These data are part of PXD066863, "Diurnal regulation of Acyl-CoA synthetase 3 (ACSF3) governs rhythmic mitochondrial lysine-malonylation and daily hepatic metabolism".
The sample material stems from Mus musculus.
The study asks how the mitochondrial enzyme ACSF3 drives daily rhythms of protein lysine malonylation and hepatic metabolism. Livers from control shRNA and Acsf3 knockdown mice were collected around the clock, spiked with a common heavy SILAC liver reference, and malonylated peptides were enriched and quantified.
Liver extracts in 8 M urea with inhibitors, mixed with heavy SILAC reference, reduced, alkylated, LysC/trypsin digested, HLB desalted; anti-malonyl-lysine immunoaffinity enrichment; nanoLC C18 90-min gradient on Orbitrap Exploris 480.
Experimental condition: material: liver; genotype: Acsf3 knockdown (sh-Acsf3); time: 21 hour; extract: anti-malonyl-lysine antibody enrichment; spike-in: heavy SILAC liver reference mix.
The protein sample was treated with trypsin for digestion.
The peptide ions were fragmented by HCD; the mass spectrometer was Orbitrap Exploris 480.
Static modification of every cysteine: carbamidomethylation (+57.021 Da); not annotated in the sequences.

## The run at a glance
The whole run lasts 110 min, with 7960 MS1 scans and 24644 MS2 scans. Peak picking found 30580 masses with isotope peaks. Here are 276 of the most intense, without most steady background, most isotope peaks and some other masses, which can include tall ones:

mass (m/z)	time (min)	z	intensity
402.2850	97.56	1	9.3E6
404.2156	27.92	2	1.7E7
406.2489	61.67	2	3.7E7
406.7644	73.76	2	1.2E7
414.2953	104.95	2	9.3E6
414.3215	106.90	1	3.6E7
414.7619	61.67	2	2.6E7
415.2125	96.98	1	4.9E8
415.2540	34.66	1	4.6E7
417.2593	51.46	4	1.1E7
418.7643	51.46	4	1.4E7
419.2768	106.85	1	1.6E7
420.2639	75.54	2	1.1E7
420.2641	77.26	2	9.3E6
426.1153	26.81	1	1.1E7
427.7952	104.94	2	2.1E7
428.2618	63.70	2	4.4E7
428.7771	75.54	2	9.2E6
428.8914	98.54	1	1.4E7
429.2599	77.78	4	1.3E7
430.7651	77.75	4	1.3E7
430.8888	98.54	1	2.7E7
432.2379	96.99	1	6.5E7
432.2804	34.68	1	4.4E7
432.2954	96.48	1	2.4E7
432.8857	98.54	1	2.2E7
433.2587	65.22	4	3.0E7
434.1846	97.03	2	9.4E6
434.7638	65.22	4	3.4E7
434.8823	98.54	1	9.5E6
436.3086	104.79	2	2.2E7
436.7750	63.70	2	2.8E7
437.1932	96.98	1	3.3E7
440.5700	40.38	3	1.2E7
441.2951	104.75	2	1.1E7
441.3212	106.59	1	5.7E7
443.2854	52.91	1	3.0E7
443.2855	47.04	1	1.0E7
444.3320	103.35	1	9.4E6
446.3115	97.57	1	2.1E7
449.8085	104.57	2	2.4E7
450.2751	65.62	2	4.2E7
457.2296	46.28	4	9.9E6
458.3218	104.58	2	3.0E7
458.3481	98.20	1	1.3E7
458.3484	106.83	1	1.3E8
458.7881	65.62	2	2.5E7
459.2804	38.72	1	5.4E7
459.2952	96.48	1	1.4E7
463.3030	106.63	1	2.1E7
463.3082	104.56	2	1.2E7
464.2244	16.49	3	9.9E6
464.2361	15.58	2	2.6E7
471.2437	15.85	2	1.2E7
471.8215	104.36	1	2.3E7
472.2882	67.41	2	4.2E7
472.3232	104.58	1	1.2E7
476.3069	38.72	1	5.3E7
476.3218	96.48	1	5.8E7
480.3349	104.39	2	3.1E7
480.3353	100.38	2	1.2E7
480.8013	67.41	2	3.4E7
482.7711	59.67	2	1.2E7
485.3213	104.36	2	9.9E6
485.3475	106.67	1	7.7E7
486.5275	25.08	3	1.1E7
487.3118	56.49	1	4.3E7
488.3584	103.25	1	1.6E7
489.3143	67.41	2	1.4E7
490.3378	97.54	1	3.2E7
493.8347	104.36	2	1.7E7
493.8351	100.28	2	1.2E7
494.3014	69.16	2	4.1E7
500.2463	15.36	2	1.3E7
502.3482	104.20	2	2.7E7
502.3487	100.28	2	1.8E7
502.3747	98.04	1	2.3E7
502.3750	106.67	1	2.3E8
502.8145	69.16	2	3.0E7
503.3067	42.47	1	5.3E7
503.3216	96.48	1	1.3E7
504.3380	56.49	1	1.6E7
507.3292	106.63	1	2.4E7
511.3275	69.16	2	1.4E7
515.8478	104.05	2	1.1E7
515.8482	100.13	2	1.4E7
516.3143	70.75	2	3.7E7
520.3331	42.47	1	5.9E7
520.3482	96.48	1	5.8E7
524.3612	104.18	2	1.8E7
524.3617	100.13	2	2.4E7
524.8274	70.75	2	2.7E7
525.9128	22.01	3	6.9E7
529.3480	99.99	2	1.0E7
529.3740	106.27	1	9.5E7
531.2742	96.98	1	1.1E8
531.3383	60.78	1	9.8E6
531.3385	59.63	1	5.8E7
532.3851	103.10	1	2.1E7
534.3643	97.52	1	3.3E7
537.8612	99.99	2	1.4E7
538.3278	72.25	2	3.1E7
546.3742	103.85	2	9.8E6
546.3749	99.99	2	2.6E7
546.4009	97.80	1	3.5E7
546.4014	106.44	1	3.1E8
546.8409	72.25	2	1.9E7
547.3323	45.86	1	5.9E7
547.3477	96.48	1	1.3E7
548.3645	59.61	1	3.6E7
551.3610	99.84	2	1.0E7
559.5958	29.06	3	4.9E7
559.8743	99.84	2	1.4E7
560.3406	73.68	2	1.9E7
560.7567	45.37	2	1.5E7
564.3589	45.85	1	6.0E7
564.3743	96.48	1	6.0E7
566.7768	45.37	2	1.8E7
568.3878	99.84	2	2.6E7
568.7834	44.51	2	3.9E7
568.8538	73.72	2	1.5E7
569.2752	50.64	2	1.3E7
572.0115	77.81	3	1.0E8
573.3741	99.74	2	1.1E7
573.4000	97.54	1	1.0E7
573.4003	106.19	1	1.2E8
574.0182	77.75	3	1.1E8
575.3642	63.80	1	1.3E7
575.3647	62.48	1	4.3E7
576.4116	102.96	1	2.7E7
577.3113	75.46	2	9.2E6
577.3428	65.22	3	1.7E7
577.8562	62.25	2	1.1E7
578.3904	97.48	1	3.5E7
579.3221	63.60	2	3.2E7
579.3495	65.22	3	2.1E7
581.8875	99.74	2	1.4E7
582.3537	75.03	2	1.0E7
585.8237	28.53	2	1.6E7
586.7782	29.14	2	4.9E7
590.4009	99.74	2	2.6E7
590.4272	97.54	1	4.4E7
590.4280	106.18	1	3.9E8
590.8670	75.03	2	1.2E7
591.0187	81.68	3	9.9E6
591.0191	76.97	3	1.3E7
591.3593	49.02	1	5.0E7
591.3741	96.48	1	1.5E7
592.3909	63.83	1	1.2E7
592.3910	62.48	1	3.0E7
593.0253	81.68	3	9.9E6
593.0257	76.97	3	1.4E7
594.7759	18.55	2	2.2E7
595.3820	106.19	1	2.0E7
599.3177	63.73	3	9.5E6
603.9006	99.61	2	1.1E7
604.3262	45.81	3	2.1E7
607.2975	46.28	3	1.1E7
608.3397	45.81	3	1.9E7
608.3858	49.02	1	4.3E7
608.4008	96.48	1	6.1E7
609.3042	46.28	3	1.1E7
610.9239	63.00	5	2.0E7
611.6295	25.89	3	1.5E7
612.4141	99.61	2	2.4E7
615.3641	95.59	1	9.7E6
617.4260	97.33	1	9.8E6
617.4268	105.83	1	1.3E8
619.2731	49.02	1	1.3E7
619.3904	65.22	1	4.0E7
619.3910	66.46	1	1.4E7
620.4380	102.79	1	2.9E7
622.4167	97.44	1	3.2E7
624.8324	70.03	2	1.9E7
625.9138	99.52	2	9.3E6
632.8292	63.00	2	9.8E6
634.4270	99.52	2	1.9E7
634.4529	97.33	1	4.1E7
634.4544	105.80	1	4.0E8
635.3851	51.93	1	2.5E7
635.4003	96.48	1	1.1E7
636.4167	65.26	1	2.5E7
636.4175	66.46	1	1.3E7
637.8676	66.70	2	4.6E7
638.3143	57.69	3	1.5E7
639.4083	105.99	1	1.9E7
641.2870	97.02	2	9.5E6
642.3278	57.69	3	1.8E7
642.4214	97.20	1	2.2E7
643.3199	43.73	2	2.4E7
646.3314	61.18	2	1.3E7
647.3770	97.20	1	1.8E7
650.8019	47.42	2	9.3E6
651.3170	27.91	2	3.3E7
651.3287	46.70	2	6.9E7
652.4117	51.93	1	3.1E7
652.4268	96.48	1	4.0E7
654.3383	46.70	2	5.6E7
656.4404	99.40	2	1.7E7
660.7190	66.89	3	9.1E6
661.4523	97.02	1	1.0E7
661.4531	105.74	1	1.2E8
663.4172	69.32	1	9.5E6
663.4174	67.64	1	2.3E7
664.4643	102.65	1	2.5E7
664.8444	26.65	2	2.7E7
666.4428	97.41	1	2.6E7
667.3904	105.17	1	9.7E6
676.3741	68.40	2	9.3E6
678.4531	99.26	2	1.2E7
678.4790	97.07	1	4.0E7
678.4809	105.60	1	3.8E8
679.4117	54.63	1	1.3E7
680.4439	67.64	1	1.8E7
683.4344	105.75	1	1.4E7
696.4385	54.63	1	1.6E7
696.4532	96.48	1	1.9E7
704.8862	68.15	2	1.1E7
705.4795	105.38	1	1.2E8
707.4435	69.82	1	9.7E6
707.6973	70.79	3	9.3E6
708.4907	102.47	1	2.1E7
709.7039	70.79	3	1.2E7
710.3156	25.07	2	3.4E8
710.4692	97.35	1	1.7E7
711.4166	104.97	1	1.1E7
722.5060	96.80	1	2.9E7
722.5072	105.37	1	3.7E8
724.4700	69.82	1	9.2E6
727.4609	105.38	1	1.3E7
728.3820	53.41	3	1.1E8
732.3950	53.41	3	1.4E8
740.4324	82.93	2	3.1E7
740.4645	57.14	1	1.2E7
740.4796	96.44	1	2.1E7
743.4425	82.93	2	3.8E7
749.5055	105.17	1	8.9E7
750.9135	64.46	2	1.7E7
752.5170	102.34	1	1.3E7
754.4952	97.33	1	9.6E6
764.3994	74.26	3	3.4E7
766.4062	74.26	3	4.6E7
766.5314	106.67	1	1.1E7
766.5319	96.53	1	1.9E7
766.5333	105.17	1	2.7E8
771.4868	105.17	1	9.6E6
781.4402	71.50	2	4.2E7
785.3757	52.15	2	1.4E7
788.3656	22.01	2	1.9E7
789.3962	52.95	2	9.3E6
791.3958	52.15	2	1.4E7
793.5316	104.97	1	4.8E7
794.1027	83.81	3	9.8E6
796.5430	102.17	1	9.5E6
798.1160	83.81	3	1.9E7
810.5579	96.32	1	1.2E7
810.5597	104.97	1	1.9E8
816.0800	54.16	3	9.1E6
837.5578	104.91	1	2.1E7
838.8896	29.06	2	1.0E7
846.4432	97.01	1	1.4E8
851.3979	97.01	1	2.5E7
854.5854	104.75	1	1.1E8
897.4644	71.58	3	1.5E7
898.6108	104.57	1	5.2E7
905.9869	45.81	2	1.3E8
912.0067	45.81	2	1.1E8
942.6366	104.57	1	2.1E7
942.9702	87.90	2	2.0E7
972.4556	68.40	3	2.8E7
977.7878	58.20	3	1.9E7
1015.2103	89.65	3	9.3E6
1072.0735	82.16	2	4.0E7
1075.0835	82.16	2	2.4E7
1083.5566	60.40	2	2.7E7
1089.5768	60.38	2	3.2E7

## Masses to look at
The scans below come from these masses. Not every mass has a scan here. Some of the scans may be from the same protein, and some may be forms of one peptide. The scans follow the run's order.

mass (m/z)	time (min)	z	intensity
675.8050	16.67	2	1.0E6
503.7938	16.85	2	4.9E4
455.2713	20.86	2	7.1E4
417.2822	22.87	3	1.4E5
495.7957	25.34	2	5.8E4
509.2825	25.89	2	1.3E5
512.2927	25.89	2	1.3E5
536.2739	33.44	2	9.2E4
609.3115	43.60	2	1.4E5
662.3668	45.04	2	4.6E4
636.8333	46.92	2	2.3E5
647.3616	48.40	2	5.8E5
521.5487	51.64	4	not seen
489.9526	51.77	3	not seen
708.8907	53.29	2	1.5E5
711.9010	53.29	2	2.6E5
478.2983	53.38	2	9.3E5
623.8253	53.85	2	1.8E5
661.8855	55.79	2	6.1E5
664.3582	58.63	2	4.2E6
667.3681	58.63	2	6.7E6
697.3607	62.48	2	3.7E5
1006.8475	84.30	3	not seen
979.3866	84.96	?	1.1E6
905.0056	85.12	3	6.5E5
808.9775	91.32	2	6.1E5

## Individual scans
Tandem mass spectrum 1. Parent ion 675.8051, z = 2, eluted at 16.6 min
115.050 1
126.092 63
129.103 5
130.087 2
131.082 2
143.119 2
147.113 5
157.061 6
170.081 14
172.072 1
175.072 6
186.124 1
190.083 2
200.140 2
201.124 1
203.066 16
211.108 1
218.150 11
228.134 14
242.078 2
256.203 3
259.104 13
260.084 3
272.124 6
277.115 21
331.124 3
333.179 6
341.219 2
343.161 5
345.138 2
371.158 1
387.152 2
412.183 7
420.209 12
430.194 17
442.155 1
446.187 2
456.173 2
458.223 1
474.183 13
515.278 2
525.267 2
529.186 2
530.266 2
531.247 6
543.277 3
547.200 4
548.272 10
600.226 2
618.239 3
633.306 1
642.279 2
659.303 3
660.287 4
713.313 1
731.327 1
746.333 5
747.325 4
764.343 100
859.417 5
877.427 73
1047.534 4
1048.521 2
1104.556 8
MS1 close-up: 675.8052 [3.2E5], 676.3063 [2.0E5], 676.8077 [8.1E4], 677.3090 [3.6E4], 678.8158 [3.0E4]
Plausible peptides:
1) SDGK[+86.0004]ISEQSDAK (very strong)
Protein: ATP synthase F(1) complex subunit alpha, mitochondrial (Atp5f1a, Q03265)
Fragment matches:
129.103  y1-H2O
130.087  y1-NH3
147.113  y1
175.072  a2
200.140  y2-H2O
201.124  y2-NH3
203.066  b2
218.150  y2
242.078  b3-H2O
260.084  b3
272.124  int(GK[+86.0004])
331.124  int(QSD)
333.179  y3
345.138  int(SEQ)
387.152  int(DGK[+86.0004])
420.209  y4
446.187  a4
456.173  b4-H2O
458.223  int(ISEQ)
474.183  b4
531.247  y5-NH3
548.272  y5
659.303  y6-H2O
660.287  y6-NH3
746.333  y7-H2O
764.343  y7
859.417  y8-H2O
877.427  y8

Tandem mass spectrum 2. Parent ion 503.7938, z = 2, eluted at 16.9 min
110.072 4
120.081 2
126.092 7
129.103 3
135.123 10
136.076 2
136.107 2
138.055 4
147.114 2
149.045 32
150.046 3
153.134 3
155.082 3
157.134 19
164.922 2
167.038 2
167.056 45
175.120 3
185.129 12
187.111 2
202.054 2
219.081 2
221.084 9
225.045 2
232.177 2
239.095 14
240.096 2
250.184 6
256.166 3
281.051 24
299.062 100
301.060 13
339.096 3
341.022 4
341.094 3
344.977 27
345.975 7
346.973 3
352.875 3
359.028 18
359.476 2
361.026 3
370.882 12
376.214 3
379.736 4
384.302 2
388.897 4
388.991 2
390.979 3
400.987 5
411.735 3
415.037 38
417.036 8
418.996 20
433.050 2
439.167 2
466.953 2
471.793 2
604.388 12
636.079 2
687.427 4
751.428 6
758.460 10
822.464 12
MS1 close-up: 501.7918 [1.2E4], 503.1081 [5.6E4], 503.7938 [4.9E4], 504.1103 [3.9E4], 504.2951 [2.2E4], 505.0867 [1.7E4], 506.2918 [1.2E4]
Plausible peptides:
1) ALAM[+15.9949]GYK[+6.0201]PK[+6.0201] (moderate)
Protein: Trifunctional enzyme subunit beta, mitochondrial (Hadhb, Q99JY0), if the peptide is right
Fragment matches:
135.123  y1-H2O
136.076  Imm-Y
136.107  y1-NH3
153.134  y1
157.134  a2
185.129  b2
232.177  y2-H2O
250.184  y2
256.166  b3
376.214  y6++
379.736  y7-CH4SO++
384.302  y3
411.735  y7++
471.793  p-CH4SO++
604.388  y5
687.427  y6-CH4SO
751.428  y6
758.460  y7-CH4SO
822.464  y7

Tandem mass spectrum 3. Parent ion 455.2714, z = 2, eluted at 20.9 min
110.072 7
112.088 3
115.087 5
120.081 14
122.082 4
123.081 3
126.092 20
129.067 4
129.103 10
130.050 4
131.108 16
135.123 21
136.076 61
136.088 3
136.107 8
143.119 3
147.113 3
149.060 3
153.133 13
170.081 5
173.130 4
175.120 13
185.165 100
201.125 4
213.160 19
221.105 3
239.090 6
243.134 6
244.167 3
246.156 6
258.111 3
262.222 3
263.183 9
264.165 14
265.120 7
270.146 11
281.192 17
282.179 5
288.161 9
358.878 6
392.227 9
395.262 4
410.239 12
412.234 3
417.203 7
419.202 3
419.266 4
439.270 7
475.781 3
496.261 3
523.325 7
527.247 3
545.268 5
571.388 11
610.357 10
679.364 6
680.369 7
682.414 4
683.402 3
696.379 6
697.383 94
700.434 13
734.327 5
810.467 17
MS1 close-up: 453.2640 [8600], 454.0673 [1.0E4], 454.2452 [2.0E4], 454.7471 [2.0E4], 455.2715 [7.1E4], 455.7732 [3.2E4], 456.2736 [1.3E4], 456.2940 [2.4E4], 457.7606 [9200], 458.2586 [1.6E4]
Plausible peptides:
1) VISSIEQK[+6.0201] (very strong)
Protein: 14-3-3 protein gamma (Ywhag, P61982) (or a close relative)
Fragment matches:
135.123  y1-H2O
136.107  y1-NH3
153.133  y1
173.130  int(IS-CO)
185.165  a2
201.125  int(IS)
213.160  b2
243.134  int(IE)
258.111  int(EQ)
263.183  y2-H2O
264.165  y2-NH3
281.192  y2
282.179  b3-H2O
392.227  y3-H2O
410.239  y3
523.325  y4
610.357  y5
679.364  y6-H2O
680.369  y6-NH3
697.383  y6
810.467  y7

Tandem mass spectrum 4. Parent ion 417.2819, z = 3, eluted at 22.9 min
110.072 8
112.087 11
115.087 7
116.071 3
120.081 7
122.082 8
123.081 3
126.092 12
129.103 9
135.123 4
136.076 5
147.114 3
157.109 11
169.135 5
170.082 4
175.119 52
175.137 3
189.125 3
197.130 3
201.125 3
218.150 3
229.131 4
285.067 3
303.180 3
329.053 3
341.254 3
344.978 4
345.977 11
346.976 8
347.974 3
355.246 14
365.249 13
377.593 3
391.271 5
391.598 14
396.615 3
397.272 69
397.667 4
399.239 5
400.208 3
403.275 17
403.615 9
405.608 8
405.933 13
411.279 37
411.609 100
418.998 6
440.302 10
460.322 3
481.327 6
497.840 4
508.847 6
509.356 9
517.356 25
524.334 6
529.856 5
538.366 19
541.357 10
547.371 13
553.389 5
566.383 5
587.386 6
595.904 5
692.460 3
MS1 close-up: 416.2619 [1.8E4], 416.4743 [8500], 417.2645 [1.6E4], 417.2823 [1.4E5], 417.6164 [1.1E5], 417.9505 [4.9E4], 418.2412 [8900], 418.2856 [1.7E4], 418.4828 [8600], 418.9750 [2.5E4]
Plausible peptides:
1) RVIAIRPIRR (very strong)
Protein: Lon protease homolog 2, peroxisomal (Lonp2, Q9DBN5)
Fragment matches:
112.087  Imm-R-NH3
157.109  y1-H2O
175.119  y1
355.246  b6++
365.249  y9+++
411.279  p-H2O+++
411.609  p-NH3+++
440.302  b4
460.322  b8++
497.840  y8++
524.334  y4-NH3
529.856  b9-NH3++
538.366  b9++
541.357  y4
547.371  y9++
553.389  b5
692.460  b6-NH3

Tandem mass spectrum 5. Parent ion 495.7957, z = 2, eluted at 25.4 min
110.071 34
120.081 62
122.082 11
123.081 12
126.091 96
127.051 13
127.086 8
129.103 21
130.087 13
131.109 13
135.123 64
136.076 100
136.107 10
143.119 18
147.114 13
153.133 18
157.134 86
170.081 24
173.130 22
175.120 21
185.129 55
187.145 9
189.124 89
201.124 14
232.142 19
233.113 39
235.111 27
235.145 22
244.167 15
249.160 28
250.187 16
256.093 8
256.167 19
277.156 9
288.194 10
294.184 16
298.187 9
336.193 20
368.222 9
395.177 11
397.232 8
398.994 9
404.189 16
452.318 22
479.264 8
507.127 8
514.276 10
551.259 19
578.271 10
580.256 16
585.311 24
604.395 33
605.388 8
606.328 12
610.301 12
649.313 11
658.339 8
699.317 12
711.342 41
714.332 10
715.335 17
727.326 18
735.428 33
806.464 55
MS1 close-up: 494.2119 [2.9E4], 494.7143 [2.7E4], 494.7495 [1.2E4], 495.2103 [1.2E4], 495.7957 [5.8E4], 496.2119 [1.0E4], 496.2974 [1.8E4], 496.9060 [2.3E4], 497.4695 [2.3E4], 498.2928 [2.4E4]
Plausible peptides:
1) ALAMGYK[+6.0201]PK[+6.0201] (very strong)
Protein: Trifunctional enzyme subunit beta, mitochondrial (Hadhb, Q99JY0)
Fragment matches:
135.123  y1-H2O
136.076  Imm-Y
136.107  y1-NH3
153.133  y1
157.134  a2
185.129  b2
250.187  y2
256.167  b3
294.184  y5-NH3++
368.222  y6++
604.395  y5
735.428  y6
806.464  y7

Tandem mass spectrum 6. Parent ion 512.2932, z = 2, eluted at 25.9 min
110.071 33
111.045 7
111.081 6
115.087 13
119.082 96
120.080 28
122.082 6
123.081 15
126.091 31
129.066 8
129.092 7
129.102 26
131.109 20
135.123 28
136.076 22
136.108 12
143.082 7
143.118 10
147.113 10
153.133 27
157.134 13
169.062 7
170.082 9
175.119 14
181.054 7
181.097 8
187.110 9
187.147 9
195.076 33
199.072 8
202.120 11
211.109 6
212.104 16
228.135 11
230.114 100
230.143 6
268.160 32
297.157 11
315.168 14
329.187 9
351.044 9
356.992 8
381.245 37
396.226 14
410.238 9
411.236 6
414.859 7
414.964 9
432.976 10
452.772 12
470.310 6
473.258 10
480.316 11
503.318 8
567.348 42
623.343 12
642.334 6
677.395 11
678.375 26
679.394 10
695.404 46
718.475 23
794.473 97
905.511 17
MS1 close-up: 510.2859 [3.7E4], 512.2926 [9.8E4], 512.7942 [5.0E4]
Plausible peptides:
1) TQVQSVIDK[+6.0201] (very strong)
Protein: Apolipoprotein A-I (Apoa1, Q00623)
Fragment matches:
135.123  y1-H2O
136.108  y1-NH3
153.133  y1
187.110  int(SV)
202.120  a2
212.104  b2-H2O
228.135  int(QV)
230.114  b2
268.160  y2
297.157  int(VQS-H2O)
315.168  int(VQS)
329.187  b3
381.245  y3
480.316  y4
567.348  y5
677.395  y6-H2O
678.375  y6-NH3
695.404  y6
794.473  y7
905.511  y8-NH3

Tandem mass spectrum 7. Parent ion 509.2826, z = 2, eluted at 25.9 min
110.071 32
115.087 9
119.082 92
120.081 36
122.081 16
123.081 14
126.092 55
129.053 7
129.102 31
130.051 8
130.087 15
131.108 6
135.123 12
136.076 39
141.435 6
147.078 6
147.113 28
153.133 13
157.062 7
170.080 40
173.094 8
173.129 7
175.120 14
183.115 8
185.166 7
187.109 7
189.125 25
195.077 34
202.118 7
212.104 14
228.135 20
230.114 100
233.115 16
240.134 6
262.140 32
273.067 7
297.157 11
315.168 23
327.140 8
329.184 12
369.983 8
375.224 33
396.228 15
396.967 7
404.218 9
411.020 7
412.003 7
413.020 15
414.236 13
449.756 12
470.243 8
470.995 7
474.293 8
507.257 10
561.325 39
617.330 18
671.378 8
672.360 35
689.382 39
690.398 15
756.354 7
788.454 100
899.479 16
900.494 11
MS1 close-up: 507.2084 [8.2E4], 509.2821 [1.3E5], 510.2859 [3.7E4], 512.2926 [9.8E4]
Relative to scan 6, the neutral mass is about 6.02 Da lighter. Shared peaks include that scan's b2 and b3. Shifted by that mass: scan 6's y1 to 147.113, y2 to 262.140, y3 to 375.224, y4 to 474.293, y5 to 561.325.
Plausible peptides:
1) TQVQSVIDK (very strong)
Protein: Apolipoprotein A-I (Apoa1, Q00623)
Fragment matches:
129.102  y1-H2O
130.087  y1-NH3
147.113  y1
202.118  a2
212.104  b2-H2O
230.114  b2
262.140  y2
297.157  int(VQS-H2O)
315.168  int(VQS)
329.184  b3
375.224  y3
414.236  int(VQSV)
449.756  y8-H2O++
474.293  y4
561.325  y5
671.378  y6-H2O
672.360  y6-NH3
689.382  y6
788.454  y7
899.479  y8-NH3

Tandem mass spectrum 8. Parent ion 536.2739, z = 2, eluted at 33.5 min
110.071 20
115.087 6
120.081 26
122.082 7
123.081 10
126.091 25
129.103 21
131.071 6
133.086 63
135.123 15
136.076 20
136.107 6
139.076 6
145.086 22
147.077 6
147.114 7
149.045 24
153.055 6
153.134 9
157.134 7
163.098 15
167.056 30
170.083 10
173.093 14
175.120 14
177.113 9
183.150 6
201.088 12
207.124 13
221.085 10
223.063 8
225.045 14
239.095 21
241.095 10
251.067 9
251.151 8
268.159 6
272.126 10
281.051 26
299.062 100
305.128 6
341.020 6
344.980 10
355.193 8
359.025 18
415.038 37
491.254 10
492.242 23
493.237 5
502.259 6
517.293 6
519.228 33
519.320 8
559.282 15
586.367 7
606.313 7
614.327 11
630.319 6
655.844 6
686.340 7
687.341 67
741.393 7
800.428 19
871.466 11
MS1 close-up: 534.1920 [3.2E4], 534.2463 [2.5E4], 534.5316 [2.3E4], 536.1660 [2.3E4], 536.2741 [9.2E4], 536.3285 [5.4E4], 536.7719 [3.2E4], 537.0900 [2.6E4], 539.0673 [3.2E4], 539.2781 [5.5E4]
Plausible peptides:
1) EAALGAGFSDK[+6.0201] (very strong)
Protein: Trifunctional enzyme subunit beta, mitochondrial (Hadhb, Q99JY0)
Fragment matches:
120.081  Imm-F
135.123  y1-H2O
136.107  y1-NH3
153.134  y1
173.093  a2
201.088  b2
268.159  y2
272.126  b3
355.193  y3
502.259  y4
559.282  y5
630.319  y6
687.341  y7
800.428  y8
871.466  y9

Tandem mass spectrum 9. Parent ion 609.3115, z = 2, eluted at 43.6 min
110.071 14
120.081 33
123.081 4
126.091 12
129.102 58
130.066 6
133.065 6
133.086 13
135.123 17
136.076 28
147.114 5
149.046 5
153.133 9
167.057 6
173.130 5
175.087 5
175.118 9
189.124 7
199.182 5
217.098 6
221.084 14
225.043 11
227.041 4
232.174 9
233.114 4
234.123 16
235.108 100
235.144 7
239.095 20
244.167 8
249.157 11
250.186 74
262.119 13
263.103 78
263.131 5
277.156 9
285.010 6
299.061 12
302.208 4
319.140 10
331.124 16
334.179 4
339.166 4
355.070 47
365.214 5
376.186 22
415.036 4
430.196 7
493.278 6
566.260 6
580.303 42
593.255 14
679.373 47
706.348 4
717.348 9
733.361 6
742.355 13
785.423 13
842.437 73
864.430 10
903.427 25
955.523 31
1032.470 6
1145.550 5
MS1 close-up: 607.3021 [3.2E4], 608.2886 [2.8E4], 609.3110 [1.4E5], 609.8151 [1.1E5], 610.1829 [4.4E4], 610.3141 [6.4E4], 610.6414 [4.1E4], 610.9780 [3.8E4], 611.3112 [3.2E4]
Plausible peptides:
1) DFIYVSQDPK[+6.0201] (very strong)
Protein: Trifunctional enzyme subunit beta, mitochondrial (Hadhb, Q99JY0)
Fragment matches:
120.081  Imm-F
135.123  y1-H2O
136.076  Imm-Y
153.133  y1
232.174  y2-H2O
235.108  a2
250.186  y2
263.103  b2
277.156  int(IY)
331.124  int(SQD)
365.214  y3
376.186  b3
430.196  int(VSQD)
493.278  y4
580.303  y5
679.373  y6
842.437  y7
955.523  y8

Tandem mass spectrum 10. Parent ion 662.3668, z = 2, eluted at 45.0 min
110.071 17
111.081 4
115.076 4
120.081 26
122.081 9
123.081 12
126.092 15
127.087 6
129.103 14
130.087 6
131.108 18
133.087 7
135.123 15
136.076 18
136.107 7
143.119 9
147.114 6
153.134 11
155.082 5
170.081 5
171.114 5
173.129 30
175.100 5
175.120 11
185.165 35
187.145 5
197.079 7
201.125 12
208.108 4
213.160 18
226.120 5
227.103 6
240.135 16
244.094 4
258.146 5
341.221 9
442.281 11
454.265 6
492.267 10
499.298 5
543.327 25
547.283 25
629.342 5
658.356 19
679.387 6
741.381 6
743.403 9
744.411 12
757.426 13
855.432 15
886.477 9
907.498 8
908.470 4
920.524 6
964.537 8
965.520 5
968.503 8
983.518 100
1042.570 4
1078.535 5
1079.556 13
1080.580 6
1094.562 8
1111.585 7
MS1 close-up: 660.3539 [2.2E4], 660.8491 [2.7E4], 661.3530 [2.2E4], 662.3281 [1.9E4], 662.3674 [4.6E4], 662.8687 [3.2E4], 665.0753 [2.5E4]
Plausible peptides:
1) VIQPEVDTPLGR (very strong)
Protein: Carboxylesterase 3B (Ces3b, Q8VCU1)
Fragment matches:
143.119  int(LG-CO)
171.114  int(LG)
175.120  y1
185.165  a2
213.160  b2
226.120  int(QP)
227.103  int(PE)
341.221  b3
442.281  y4
492.267  y9++
543.327  y5
547.283  y10-H2O++
658.356  y6
757.426  y7
886.477  y8
965.520  y9-H2O
983.518  y9
1094.562  y10-NH3
1111.585  y10

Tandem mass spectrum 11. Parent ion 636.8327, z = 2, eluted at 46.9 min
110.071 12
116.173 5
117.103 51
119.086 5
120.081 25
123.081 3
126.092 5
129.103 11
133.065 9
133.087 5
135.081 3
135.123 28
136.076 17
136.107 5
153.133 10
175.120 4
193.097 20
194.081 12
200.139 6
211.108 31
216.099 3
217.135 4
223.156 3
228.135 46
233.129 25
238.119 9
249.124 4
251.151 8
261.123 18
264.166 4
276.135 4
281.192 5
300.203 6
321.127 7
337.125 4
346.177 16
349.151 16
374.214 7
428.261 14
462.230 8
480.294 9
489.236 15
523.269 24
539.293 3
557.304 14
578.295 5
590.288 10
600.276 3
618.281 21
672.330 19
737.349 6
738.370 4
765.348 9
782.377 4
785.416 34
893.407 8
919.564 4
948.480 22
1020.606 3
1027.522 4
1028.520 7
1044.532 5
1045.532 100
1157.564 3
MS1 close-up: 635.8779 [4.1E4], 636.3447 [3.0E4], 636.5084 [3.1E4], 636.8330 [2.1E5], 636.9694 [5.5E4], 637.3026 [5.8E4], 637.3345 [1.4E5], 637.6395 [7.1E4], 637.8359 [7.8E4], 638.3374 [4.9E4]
Plausible peptides:
1) VQPYLDEFQK[+6.0201] (very strong)
Protein: Apolipoprotein A-I (Apoa1, Q00623)
Fragment matches:
120.081  Imm-F
135.123  y1-H2O
136.076  Imm-Y
136.107  y1-NH3
153.133  y1
200.139  a2
211.108  b2-NH3
228.135  b2
233.129  int(PY-CO)
261.123  int(PY)
264.166  y2-NH3
276.135  int(FQ)
281.192  y2
428.261  y3
489.236  int(PYLD)
523.269  y8++
539.293  y4-H2O
557.304  y4
578.295  y9-H2O++
618.281  int(PYLDE)
672.330  y5
765.348  int(PYLDEF)
785.416  y6
948.480  y7
1027.522  y8-H2O
1045.532  y8

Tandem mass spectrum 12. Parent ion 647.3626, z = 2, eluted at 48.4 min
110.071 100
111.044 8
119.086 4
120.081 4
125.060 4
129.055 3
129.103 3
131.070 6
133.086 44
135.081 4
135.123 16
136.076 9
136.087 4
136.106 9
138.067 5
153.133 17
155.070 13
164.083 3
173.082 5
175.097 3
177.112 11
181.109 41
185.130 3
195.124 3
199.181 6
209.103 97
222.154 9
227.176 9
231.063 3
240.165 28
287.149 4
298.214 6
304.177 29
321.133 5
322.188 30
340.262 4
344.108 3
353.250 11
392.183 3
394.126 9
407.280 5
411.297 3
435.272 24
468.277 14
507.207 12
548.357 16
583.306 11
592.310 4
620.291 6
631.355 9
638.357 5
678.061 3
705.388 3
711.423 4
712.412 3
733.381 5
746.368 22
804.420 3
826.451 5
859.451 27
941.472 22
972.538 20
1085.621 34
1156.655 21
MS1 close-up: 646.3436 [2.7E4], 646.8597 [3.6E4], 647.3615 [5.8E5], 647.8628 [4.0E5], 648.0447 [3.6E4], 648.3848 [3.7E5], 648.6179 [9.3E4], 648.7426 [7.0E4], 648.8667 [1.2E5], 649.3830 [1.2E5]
Plausible peptides:
1) HALIIYDDLSK[+6.0201] (very strong)
Protein: ATP synthase F(1) complex subunit alpha, mitochondrial (Atp5f1a, Q03265)
Fragment matches:
110.071  Imm-H
135.123  y1-H2O
136.076  Imm-Y
136.106  y1-NH3
153.133  y1
181.109  a2
185.130  int(AL)
199.181  int(LI-CO)
209.103  b2
222.154  y2-H2O
227.176  int(LI)
231.063  int(DD)
240.165  y2
298.214  int(ALI)
304.177  b3-H2O
322.188  b3
340.262  int(LII)
353.250  y3
392.183  int(IYD)
394.126  int(YDD)
407.280  a4
411.297  int(ALII)
435.272  b4
468.277  y4
507.207  int(IYDD)
548.357  b5
583.306  y5
638.357  p-H2O++
711.423  b6
746.368  y6
826.451  b7
859.451  y7
941.472  b8
972.538  y8
1085.621  y9
1156.655  y10

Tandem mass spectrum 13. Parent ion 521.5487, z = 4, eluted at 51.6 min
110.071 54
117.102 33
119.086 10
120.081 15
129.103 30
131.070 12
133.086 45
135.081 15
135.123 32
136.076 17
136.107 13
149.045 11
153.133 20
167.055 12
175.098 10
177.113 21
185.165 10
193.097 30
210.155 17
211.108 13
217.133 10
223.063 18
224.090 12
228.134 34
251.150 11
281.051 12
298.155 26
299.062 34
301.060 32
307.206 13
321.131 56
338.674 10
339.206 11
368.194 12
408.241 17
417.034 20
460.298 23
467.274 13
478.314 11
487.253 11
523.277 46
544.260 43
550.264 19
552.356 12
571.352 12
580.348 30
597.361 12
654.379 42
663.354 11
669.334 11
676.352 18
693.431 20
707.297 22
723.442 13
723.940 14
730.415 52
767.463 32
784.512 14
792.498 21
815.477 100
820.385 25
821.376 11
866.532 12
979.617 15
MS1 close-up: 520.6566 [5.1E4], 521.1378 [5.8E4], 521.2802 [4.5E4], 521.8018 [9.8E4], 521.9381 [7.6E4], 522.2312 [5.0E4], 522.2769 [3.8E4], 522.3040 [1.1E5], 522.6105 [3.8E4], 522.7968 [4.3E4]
Plausible peptides:
1) K[+6.0201]AQDEGHLSDIVPFK[+6.0201]VPGK[+6.0201] (weak)
Protein: Trifunctional enzyme subunit beta, mitochondrial (Hadhb, Q99JY0), if the peptide is right
Fragment matches:
110.071  Imm-H
120.081  Imm-F
135.123  y1-H2O
136.107  y1-NH3
153.133  y1
210.155  y2
307.206  y3
544.260  b10++
784.512  y7

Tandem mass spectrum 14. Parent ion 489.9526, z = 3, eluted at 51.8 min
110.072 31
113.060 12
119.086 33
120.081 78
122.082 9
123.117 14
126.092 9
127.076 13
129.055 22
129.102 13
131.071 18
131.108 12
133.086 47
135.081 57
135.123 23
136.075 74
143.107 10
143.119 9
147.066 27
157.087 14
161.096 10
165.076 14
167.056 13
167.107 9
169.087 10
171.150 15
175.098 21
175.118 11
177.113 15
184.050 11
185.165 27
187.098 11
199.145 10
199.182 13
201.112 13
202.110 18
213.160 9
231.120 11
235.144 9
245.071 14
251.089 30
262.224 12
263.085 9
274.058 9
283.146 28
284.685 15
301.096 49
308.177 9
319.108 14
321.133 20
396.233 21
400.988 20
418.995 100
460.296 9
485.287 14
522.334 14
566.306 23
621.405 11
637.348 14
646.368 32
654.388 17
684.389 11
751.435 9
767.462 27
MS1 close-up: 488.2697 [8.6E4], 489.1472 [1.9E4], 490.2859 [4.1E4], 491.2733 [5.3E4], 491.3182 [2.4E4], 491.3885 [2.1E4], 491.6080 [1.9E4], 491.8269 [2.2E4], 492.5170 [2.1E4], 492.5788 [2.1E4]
Plausible peptides: no confident match

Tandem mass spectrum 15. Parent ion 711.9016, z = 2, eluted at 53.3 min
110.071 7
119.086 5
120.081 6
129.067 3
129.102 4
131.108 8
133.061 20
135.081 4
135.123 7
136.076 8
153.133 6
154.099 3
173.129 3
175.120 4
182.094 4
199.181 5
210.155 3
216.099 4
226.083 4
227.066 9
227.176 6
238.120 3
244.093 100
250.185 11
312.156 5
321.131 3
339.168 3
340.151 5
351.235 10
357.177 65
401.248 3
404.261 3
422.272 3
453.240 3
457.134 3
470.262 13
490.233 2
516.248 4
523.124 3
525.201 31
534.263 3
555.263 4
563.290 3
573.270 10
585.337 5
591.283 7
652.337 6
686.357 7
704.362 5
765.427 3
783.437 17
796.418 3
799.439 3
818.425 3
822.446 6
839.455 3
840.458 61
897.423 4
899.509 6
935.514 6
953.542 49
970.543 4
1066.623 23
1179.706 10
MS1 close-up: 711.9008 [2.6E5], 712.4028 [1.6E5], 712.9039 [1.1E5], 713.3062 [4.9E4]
Plausible peptides:
1) DQLLLGPTYATPK[+6.0201] (very strong)
Protein: Trifunctional enzyme subunit beta, mitochondrial (Hadhb, Q99JY0)
Fragment matches:
135.123  y1-H2O
136.076  Imm-Y
153.133  y1
199.181  int(LL-CO)
216.099  a2
226.083  b2-H2O
227.066  b2-NH3
227.176  int(LL)
244.093  b2
250.185  y2
339.168  b3-H2O
340.151  b3-NH3
351.235  y3
357.177  b3
404.261  y4-H2O
422.272  y4
453.240  b4-NH3
470.262  b4
585.337  y5
765.427  y7-H2O
783.437  y7
822.446  y8-H2O
840.458  y8
953.542  y9
1066.623  y10
1179.706  y11

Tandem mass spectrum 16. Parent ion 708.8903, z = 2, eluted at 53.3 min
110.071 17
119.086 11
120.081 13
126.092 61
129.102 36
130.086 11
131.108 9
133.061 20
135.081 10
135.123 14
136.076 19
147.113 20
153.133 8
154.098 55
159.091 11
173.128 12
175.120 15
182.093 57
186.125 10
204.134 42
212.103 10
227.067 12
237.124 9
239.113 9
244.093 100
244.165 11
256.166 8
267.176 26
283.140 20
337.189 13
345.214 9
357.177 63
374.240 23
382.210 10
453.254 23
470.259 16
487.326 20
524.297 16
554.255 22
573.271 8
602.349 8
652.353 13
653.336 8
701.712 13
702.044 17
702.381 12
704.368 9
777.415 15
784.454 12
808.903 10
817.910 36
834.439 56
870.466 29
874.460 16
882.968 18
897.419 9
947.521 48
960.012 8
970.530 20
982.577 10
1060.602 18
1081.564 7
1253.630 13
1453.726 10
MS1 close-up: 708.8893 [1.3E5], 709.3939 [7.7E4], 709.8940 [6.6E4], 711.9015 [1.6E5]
Against scan 15, this peptide measures about 6.02 Da lighter. Shared peaks include scan 15's b2, b3 and b4. Moved by the same mass: scan 15's y1 to 147.113, y2 to 244.165, y3 to 345.214, y7 to 777.415, y8 to 834.439.
Plausible peptides:
1) DQLLLGPTYATPK (very strong)
Protein: Trifunctional enzyme subunit beta, mitochondrial (Hadhb, Q99JY0)
Fragment matches:
129.102  y1-H2O
130.086  y1-NH3
136.076  Imm-Y
147.113  y1
227.067  b2-NH3
244.093  b2
244.165  y2
345.214  y3
357.177  b3
470.259  b4
777.415  y7
834.439  y8
947.521  y9
1060.602  y10
1253.630  b12-NH3

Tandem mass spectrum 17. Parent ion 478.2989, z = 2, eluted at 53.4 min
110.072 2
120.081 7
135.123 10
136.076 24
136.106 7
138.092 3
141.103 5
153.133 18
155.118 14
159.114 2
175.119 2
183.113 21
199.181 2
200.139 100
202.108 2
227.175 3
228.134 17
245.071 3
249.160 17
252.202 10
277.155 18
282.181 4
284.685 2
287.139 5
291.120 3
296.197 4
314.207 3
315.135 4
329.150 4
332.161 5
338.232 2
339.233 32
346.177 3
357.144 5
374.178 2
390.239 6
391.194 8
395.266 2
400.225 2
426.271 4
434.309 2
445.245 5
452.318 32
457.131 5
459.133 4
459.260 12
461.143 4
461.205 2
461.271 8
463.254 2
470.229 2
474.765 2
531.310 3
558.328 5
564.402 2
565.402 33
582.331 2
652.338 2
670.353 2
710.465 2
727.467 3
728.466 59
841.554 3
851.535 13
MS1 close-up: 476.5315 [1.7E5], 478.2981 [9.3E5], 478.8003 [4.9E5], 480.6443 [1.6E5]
Plausible peptides:
1) NLYIISVK[+6.0201] (very strong)
Protein: Large ribosomal subunit protein uL14 (Rpl23, P62830)
Fragment matches:
135.123  y1-H2O
136.076  Imm-Y
136.106  y1-NH3
153.133  y1
199.181  int(II-CO)
200.139  a2
227.175  int(II)
228.134  b2
249.160  int(LY-CO)
252.202  y2
277.155  int(LY)
296.197  int(IIS-H2O)
314.207  int(IIS)
339.233  y3
390.239  int(LYI)
391.194  b3
434.309  y4-H2O
452.318  y4
565.402  y5
728.466  y6
841.554  y7

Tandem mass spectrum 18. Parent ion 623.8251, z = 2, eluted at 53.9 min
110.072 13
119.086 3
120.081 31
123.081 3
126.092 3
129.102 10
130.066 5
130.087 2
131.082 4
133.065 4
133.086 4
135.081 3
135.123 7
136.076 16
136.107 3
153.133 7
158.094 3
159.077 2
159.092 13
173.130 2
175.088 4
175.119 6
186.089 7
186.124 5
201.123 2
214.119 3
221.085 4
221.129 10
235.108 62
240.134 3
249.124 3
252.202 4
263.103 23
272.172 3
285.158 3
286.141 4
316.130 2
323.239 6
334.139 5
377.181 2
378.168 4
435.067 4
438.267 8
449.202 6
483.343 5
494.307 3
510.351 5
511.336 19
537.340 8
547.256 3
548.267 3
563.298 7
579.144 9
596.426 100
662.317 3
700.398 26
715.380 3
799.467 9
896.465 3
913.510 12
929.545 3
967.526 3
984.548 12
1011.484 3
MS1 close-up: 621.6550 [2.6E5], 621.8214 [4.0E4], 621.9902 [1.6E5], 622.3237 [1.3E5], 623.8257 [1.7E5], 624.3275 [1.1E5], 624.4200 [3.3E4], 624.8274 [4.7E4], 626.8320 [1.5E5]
Plausible peptides:
1) DFANVYVDAVK[+6.0201] (very strong)
Protein: Apolipoprotein A-I (Apoa1, Q00623)
Fragment matches:
120.081  Imm-F
135.123  y1-H2O
136.076  Imm-Y
136.107  y1-NH3
153.133  y1
158.094  int(AN-CO)
186.089  int(AN)
186.124  int(NV-CO)
214.119  int(NV)
235.108  a2
252.202  y2
263.103  b2
285.158  int(ANV)
286.141  int(VDA)
316.130  b3-H2O
323.239  y3
334.139  b3
377.181  int(NVY)
378.168  int(YVD)
438.267  y4
449.202  int(YVDA)
537.340  y5
547.256  b5
700.398  y6
799.467  y7
913.510  y8
967.526  y9-NH3
984.548  y9

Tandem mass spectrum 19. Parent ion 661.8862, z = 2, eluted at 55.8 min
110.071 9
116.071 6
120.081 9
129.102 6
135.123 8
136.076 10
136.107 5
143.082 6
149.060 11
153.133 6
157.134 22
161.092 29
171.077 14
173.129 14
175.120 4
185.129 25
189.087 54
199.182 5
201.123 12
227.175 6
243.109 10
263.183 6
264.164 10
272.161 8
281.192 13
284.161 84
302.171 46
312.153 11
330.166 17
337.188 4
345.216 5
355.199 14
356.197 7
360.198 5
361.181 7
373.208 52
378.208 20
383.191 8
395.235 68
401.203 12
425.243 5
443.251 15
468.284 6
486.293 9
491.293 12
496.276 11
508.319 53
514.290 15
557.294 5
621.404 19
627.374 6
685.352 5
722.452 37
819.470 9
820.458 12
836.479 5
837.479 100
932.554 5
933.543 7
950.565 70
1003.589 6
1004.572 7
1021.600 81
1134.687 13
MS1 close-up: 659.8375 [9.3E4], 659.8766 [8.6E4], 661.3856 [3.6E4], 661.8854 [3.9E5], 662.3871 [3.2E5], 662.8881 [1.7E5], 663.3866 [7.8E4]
Plausible peptides:
1) TSIAIDTIINQK[+6.0201] (very strong)
Protein: ATP synthase F(1) complex subunit alpha, mitochondrial (Atp5f1a, Q03265)
Fragment matches:
135.123  y1-H2O
136.107  y1-NH3
153.133  y1
157.134  int(IA-CO)
161.092  a2
171.077  b2-H2O
173.129  int(SI-CO)
185.129  int(IA)
189.087  b2
199.182  int(II-CO)
201.123  int(SI)
227.175  int(II)
243.109  int(NQ)
263.183  y2-H2O
264.164  y2-NH3
272.161  int(SIA)
281.192  y2
284.161  b3-H2O
302.171  b3
312.153  int(IDT-H2O)
330.166  int(IDT)
345.216  a4
355.199  b4-H2O
373.208  b4
378.208  y3-NH3
395.235  y3
401.203  int(AIDT)
443.251  int(IDTI)
468.284  b5-H2O
486.293  b5
491.293  y4-NH3
508.319  y4
621.404  y5
722.452  y6
819.470  y7-H2O
820.458  y7-NH3
837.479  y7
932.554  y8-H2O
933.543  y8-NH3
950.565  y8
1003.589  y9-H2O
1004.572  y9-NH3
1021.600  y9
1134.687  y10

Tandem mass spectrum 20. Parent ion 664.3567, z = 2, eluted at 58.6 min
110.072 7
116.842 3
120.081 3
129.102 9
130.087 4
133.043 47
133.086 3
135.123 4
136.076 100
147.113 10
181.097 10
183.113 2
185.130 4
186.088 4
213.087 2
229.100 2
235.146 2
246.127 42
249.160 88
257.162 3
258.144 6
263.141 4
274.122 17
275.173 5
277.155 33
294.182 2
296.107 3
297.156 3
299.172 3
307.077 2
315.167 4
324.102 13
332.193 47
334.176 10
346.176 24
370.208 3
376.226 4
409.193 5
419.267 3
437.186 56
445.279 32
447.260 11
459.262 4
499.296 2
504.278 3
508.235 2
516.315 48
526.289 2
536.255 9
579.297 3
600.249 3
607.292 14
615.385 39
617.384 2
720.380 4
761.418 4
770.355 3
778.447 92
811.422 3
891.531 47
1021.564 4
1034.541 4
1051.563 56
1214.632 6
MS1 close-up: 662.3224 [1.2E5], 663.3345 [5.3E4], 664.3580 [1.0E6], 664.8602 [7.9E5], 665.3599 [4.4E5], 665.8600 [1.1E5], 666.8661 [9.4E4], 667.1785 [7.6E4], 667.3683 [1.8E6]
Plausible peptides:
1) LYCIYVAIGQK (very strong)
Protein: ATP synthase F(1) complex subunit alpha, mitochondrial (Atp5f1a, Q03265)
Fragment matches:
129.102  y1-H2O
130.087  y1-NH3
133.043  Imm-C(cam)
136.076  Imm-Y
147.113  y1
185.130  int(AI)
186.088  int(GQ)
235.146  int(YV-CO)
246.127  int(CI-CO)
249.160  a2
257.162  y2-H2O
258.144  y2-NH3
263.141  int(YV)
274.122  int(CI)
275.173  y2
277.155  b2
296.107  int(YC-CO)
299.172  int(IGQ)
315.167  y3-NH3
324.102  int(YC)
332.193  y3
334.176  int(YVA)
370.208  int(AIGQ)
376.226  int(IYV)
409.193  a3
437.186  b3
445.279  y4
447.260  int(IYVA)
516.315  y5
526.289  y9++
536.255  int(CIYV)
600.249  int(YCIY)
615.385  y6
761.418  y7-NH3
778.447  y7
891.531  y8
1034.541  y9-NH3
1051.563  y9
1214.632  y10

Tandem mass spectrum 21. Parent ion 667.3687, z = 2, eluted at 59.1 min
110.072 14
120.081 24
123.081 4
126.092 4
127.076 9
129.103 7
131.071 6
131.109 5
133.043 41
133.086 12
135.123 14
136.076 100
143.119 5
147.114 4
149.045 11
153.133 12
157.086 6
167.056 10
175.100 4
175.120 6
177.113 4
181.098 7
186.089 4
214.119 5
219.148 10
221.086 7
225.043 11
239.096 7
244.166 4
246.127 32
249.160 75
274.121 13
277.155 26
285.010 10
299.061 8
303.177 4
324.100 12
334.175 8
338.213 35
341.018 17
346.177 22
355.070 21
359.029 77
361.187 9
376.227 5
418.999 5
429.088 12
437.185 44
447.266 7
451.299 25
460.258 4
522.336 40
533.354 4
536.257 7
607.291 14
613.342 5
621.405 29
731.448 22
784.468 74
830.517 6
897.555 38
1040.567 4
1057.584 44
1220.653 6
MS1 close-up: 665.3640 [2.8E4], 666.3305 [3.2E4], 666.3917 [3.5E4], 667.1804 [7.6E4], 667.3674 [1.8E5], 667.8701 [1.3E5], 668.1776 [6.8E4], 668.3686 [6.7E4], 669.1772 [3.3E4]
Against scan 20, the neutral mass is about 6.02 Da heavier. Recurring here: that scan's b2 and b3. Moved by the same mass: scan 20's y1 to 153.133, y3 to 338.213, y4 to 451.299, y5 to 522.336, y6 to 621.405.
Plausible peptides:
1) LYCIYVAIGQK[+6.0201] (very strong)
Protein: ATP synthase F(1) complex subunit alpha, mitochondrial (Atp5f1a, Q03265)
Fragment matches:
133.043  Imm-C(cam)
135.123  y1-H2O
136.076  Imm-Y
153.133  y1
186.089  int(GQ)
246.127  int(CI-CO)
249.160  a2
274.121  int(CI)
277.155  b2
324.100  int(YC)
334.175  int(YVA)
338.213  y3
376.227  int(IYV)
437.185  b3
451.299  y4
522.336  y5
536.257  int(CIYV)
621.405  y6
784.468  y7
897.555  y8
1040.567  y9-NH3
1057.584  y9
1220.653  y10

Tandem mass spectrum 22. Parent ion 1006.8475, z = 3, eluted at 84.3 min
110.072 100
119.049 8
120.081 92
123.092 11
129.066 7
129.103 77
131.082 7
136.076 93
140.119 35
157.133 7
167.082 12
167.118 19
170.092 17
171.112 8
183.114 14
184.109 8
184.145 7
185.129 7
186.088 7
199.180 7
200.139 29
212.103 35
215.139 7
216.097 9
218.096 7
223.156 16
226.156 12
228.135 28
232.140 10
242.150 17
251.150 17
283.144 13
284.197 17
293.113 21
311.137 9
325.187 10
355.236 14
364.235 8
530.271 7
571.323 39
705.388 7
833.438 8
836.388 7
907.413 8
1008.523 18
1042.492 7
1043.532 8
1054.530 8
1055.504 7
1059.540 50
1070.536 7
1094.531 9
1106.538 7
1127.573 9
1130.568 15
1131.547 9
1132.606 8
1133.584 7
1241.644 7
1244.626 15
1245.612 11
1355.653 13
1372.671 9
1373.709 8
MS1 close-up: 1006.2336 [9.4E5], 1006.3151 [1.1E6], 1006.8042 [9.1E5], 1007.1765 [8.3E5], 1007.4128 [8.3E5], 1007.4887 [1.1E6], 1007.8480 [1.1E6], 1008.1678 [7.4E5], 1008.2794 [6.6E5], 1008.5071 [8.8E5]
Plausible peptides:
1) LGLALNYSVFYYEIQNAPEQACHLAK[+6.0201] (strong)
Protein: 14-3-3 protein gamma (Ywhag, P61982)
Fragment matches:
110.072  Imm-H
120.081  Imm-F
136.076  Imm-Y
157.133  int(LA-CO)
171.112  b2
185.129  int(LA)
186.088  int(NA)
200.139  int(LN-CO)
223.156  int(HL-CO)
228.135  int(LN)
242.150  int(IQ)
251.150  int(HL)
283.144  int(FY-CO)
284.197  b3
293.113  int(YE)
311.137  int(FY)
355.236  b4
530.271  y9++
705.388  y6
833.438  y7
1042.492  y9-NH3
1059.540  y9
1130.568  y10
1241.644  b11
1244.626  y11
1355.653  y12-NH3
1372.671  y12

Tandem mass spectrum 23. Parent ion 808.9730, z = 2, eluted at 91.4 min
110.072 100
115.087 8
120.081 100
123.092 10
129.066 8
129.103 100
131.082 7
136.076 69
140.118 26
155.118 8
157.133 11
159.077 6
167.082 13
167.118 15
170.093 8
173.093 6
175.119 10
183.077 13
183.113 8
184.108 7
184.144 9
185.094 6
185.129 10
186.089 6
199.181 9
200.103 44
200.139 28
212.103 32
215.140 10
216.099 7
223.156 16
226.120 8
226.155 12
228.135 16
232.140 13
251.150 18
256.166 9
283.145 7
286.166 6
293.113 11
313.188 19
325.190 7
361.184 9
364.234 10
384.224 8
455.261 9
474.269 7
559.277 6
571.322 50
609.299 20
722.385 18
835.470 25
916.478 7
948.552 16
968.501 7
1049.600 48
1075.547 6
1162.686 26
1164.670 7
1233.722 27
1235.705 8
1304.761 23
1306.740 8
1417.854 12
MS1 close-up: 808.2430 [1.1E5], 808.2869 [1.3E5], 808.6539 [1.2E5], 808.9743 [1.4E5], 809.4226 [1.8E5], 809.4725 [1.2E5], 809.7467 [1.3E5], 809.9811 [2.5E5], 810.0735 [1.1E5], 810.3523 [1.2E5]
Plausible peptides:
1) AQLAAITLIIGTFER (very strong)
Protein: Vacuolar protein sorting-associated protein 35 (Vps35, Q9EQH3)
Fragment matches:
120.081  Imm-F
175.119  y1
183.077  b2-NH3
200.103  b2
256.166  int(LAA)
313.188  b3
384.224  b4
455.261  b5
609.299  y5
722.385  y6
835.470  y7
948.552  y8
1049.600  y9
1162.686  y10
1233.722  y11
1304.761  y12
1417.854  y13

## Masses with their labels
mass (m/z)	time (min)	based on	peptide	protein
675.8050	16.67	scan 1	SDGK[+86.0004]ISEQSDAK	Atp5f1a
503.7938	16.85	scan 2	ALAM[+15.9949]GYK[+6.0201]PK[+6.0201] (uncertain)	Hadhb, if the peptide is right
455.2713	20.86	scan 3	VISSIEQK[+6.0201]	Ywhag (or a close relative)
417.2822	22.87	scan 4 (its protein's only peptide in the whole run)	RVIAIRPIRR	Lonp2 (rests on one peptide)
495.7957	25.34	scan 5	ALAMGYK[+6.0201]PK[+6.0201]	Hadhb
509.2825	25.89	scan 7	TQVQSVIDK	Apoa1
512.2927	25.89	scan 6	TQVQSVIDK[+6.0201]	Apoa1
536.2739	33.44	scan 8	EAALGAGFSDK[+6.0201]	Hadhb
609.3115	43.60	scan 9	DFIYVSQDPK[+6.0201]	Hadhb
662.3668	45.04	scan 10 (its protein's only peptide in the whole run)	VIQPEVDTPLGR	Ces3b (rests on one peptide)
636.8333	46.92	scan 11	VQPYLDEFQK[+6.0201]	Apoa1
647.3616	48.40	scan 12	HALIIYDDLSK[+6.0201]	Atp5f1a
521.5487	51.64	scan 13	K[+6.0201]AQDEGHLSDIVPFK[+6.0201]VPGK[+6.0201] (uncertain)	Hadhb, if the peptide is right
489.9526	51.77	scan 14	unknown	-
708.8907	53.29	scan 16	DQLLLGPTYATPK	Hadhb
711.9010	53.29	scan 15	DQLLLGPTYATPK[+6.0201]	Hadhb
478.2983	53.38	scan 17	NLYIISVK[+6.0201]	Rpl23
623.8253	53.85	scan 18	DFANVYVDAVK[+6.0201]	Apoa1
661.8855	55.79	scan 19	TSIAIDTIINQK[+6.0201]	Atp5f1a
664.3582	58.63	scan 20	LYCIYVAIGQK	Atp5f1a
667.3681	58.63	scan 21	LYCIYVAIGQK[+6.0201]	Atp5f1a
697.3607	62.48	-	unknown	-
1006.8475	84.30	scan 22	LGLALNYSVFYYEIQNAPEQACHLAK[+6.0201]	Ywhag
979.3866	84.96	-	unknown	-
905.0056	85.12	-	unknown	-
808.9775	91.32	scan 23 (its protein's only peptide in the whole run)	AQLAAITLIIGTFER	Vps35 (rests on one peptide)

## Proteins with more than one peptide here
- Scans 1, 12, 19, 20 and 21: 4 peptides of ATP synthase F(1) complex subunit alpha, mitochondrial (Atp5f1a, Q03265). These scans cover residues 219-230, 242-252, 306-316 and 528-539 of its 553 residues.
- Scans 3 and 22: 2 peptides of 14-3-3 protein gamma (Ywhag, P61982). These scans cover residues 62-69 and 173-198 of its 247 residues. 1 of the peptides could also come from a close relative.
- Scans 5, 8, 9, 15 and 16: 4 peptides of Trifunctional enzyme subunit beta, mitochondrial (Hadhb, Q99JY0). These scans cover residues 119-129, 327-335 and 340-362 of its 475 residues. Scans 2 and 13 may belong here too.
- Scans 6, 7, 11 and 18: 3 peptides of Apolipoprotein A-I (Apoa1, Q00623). These scans cover residues 36-46, 120-129 and 248-256 of its 264 residues.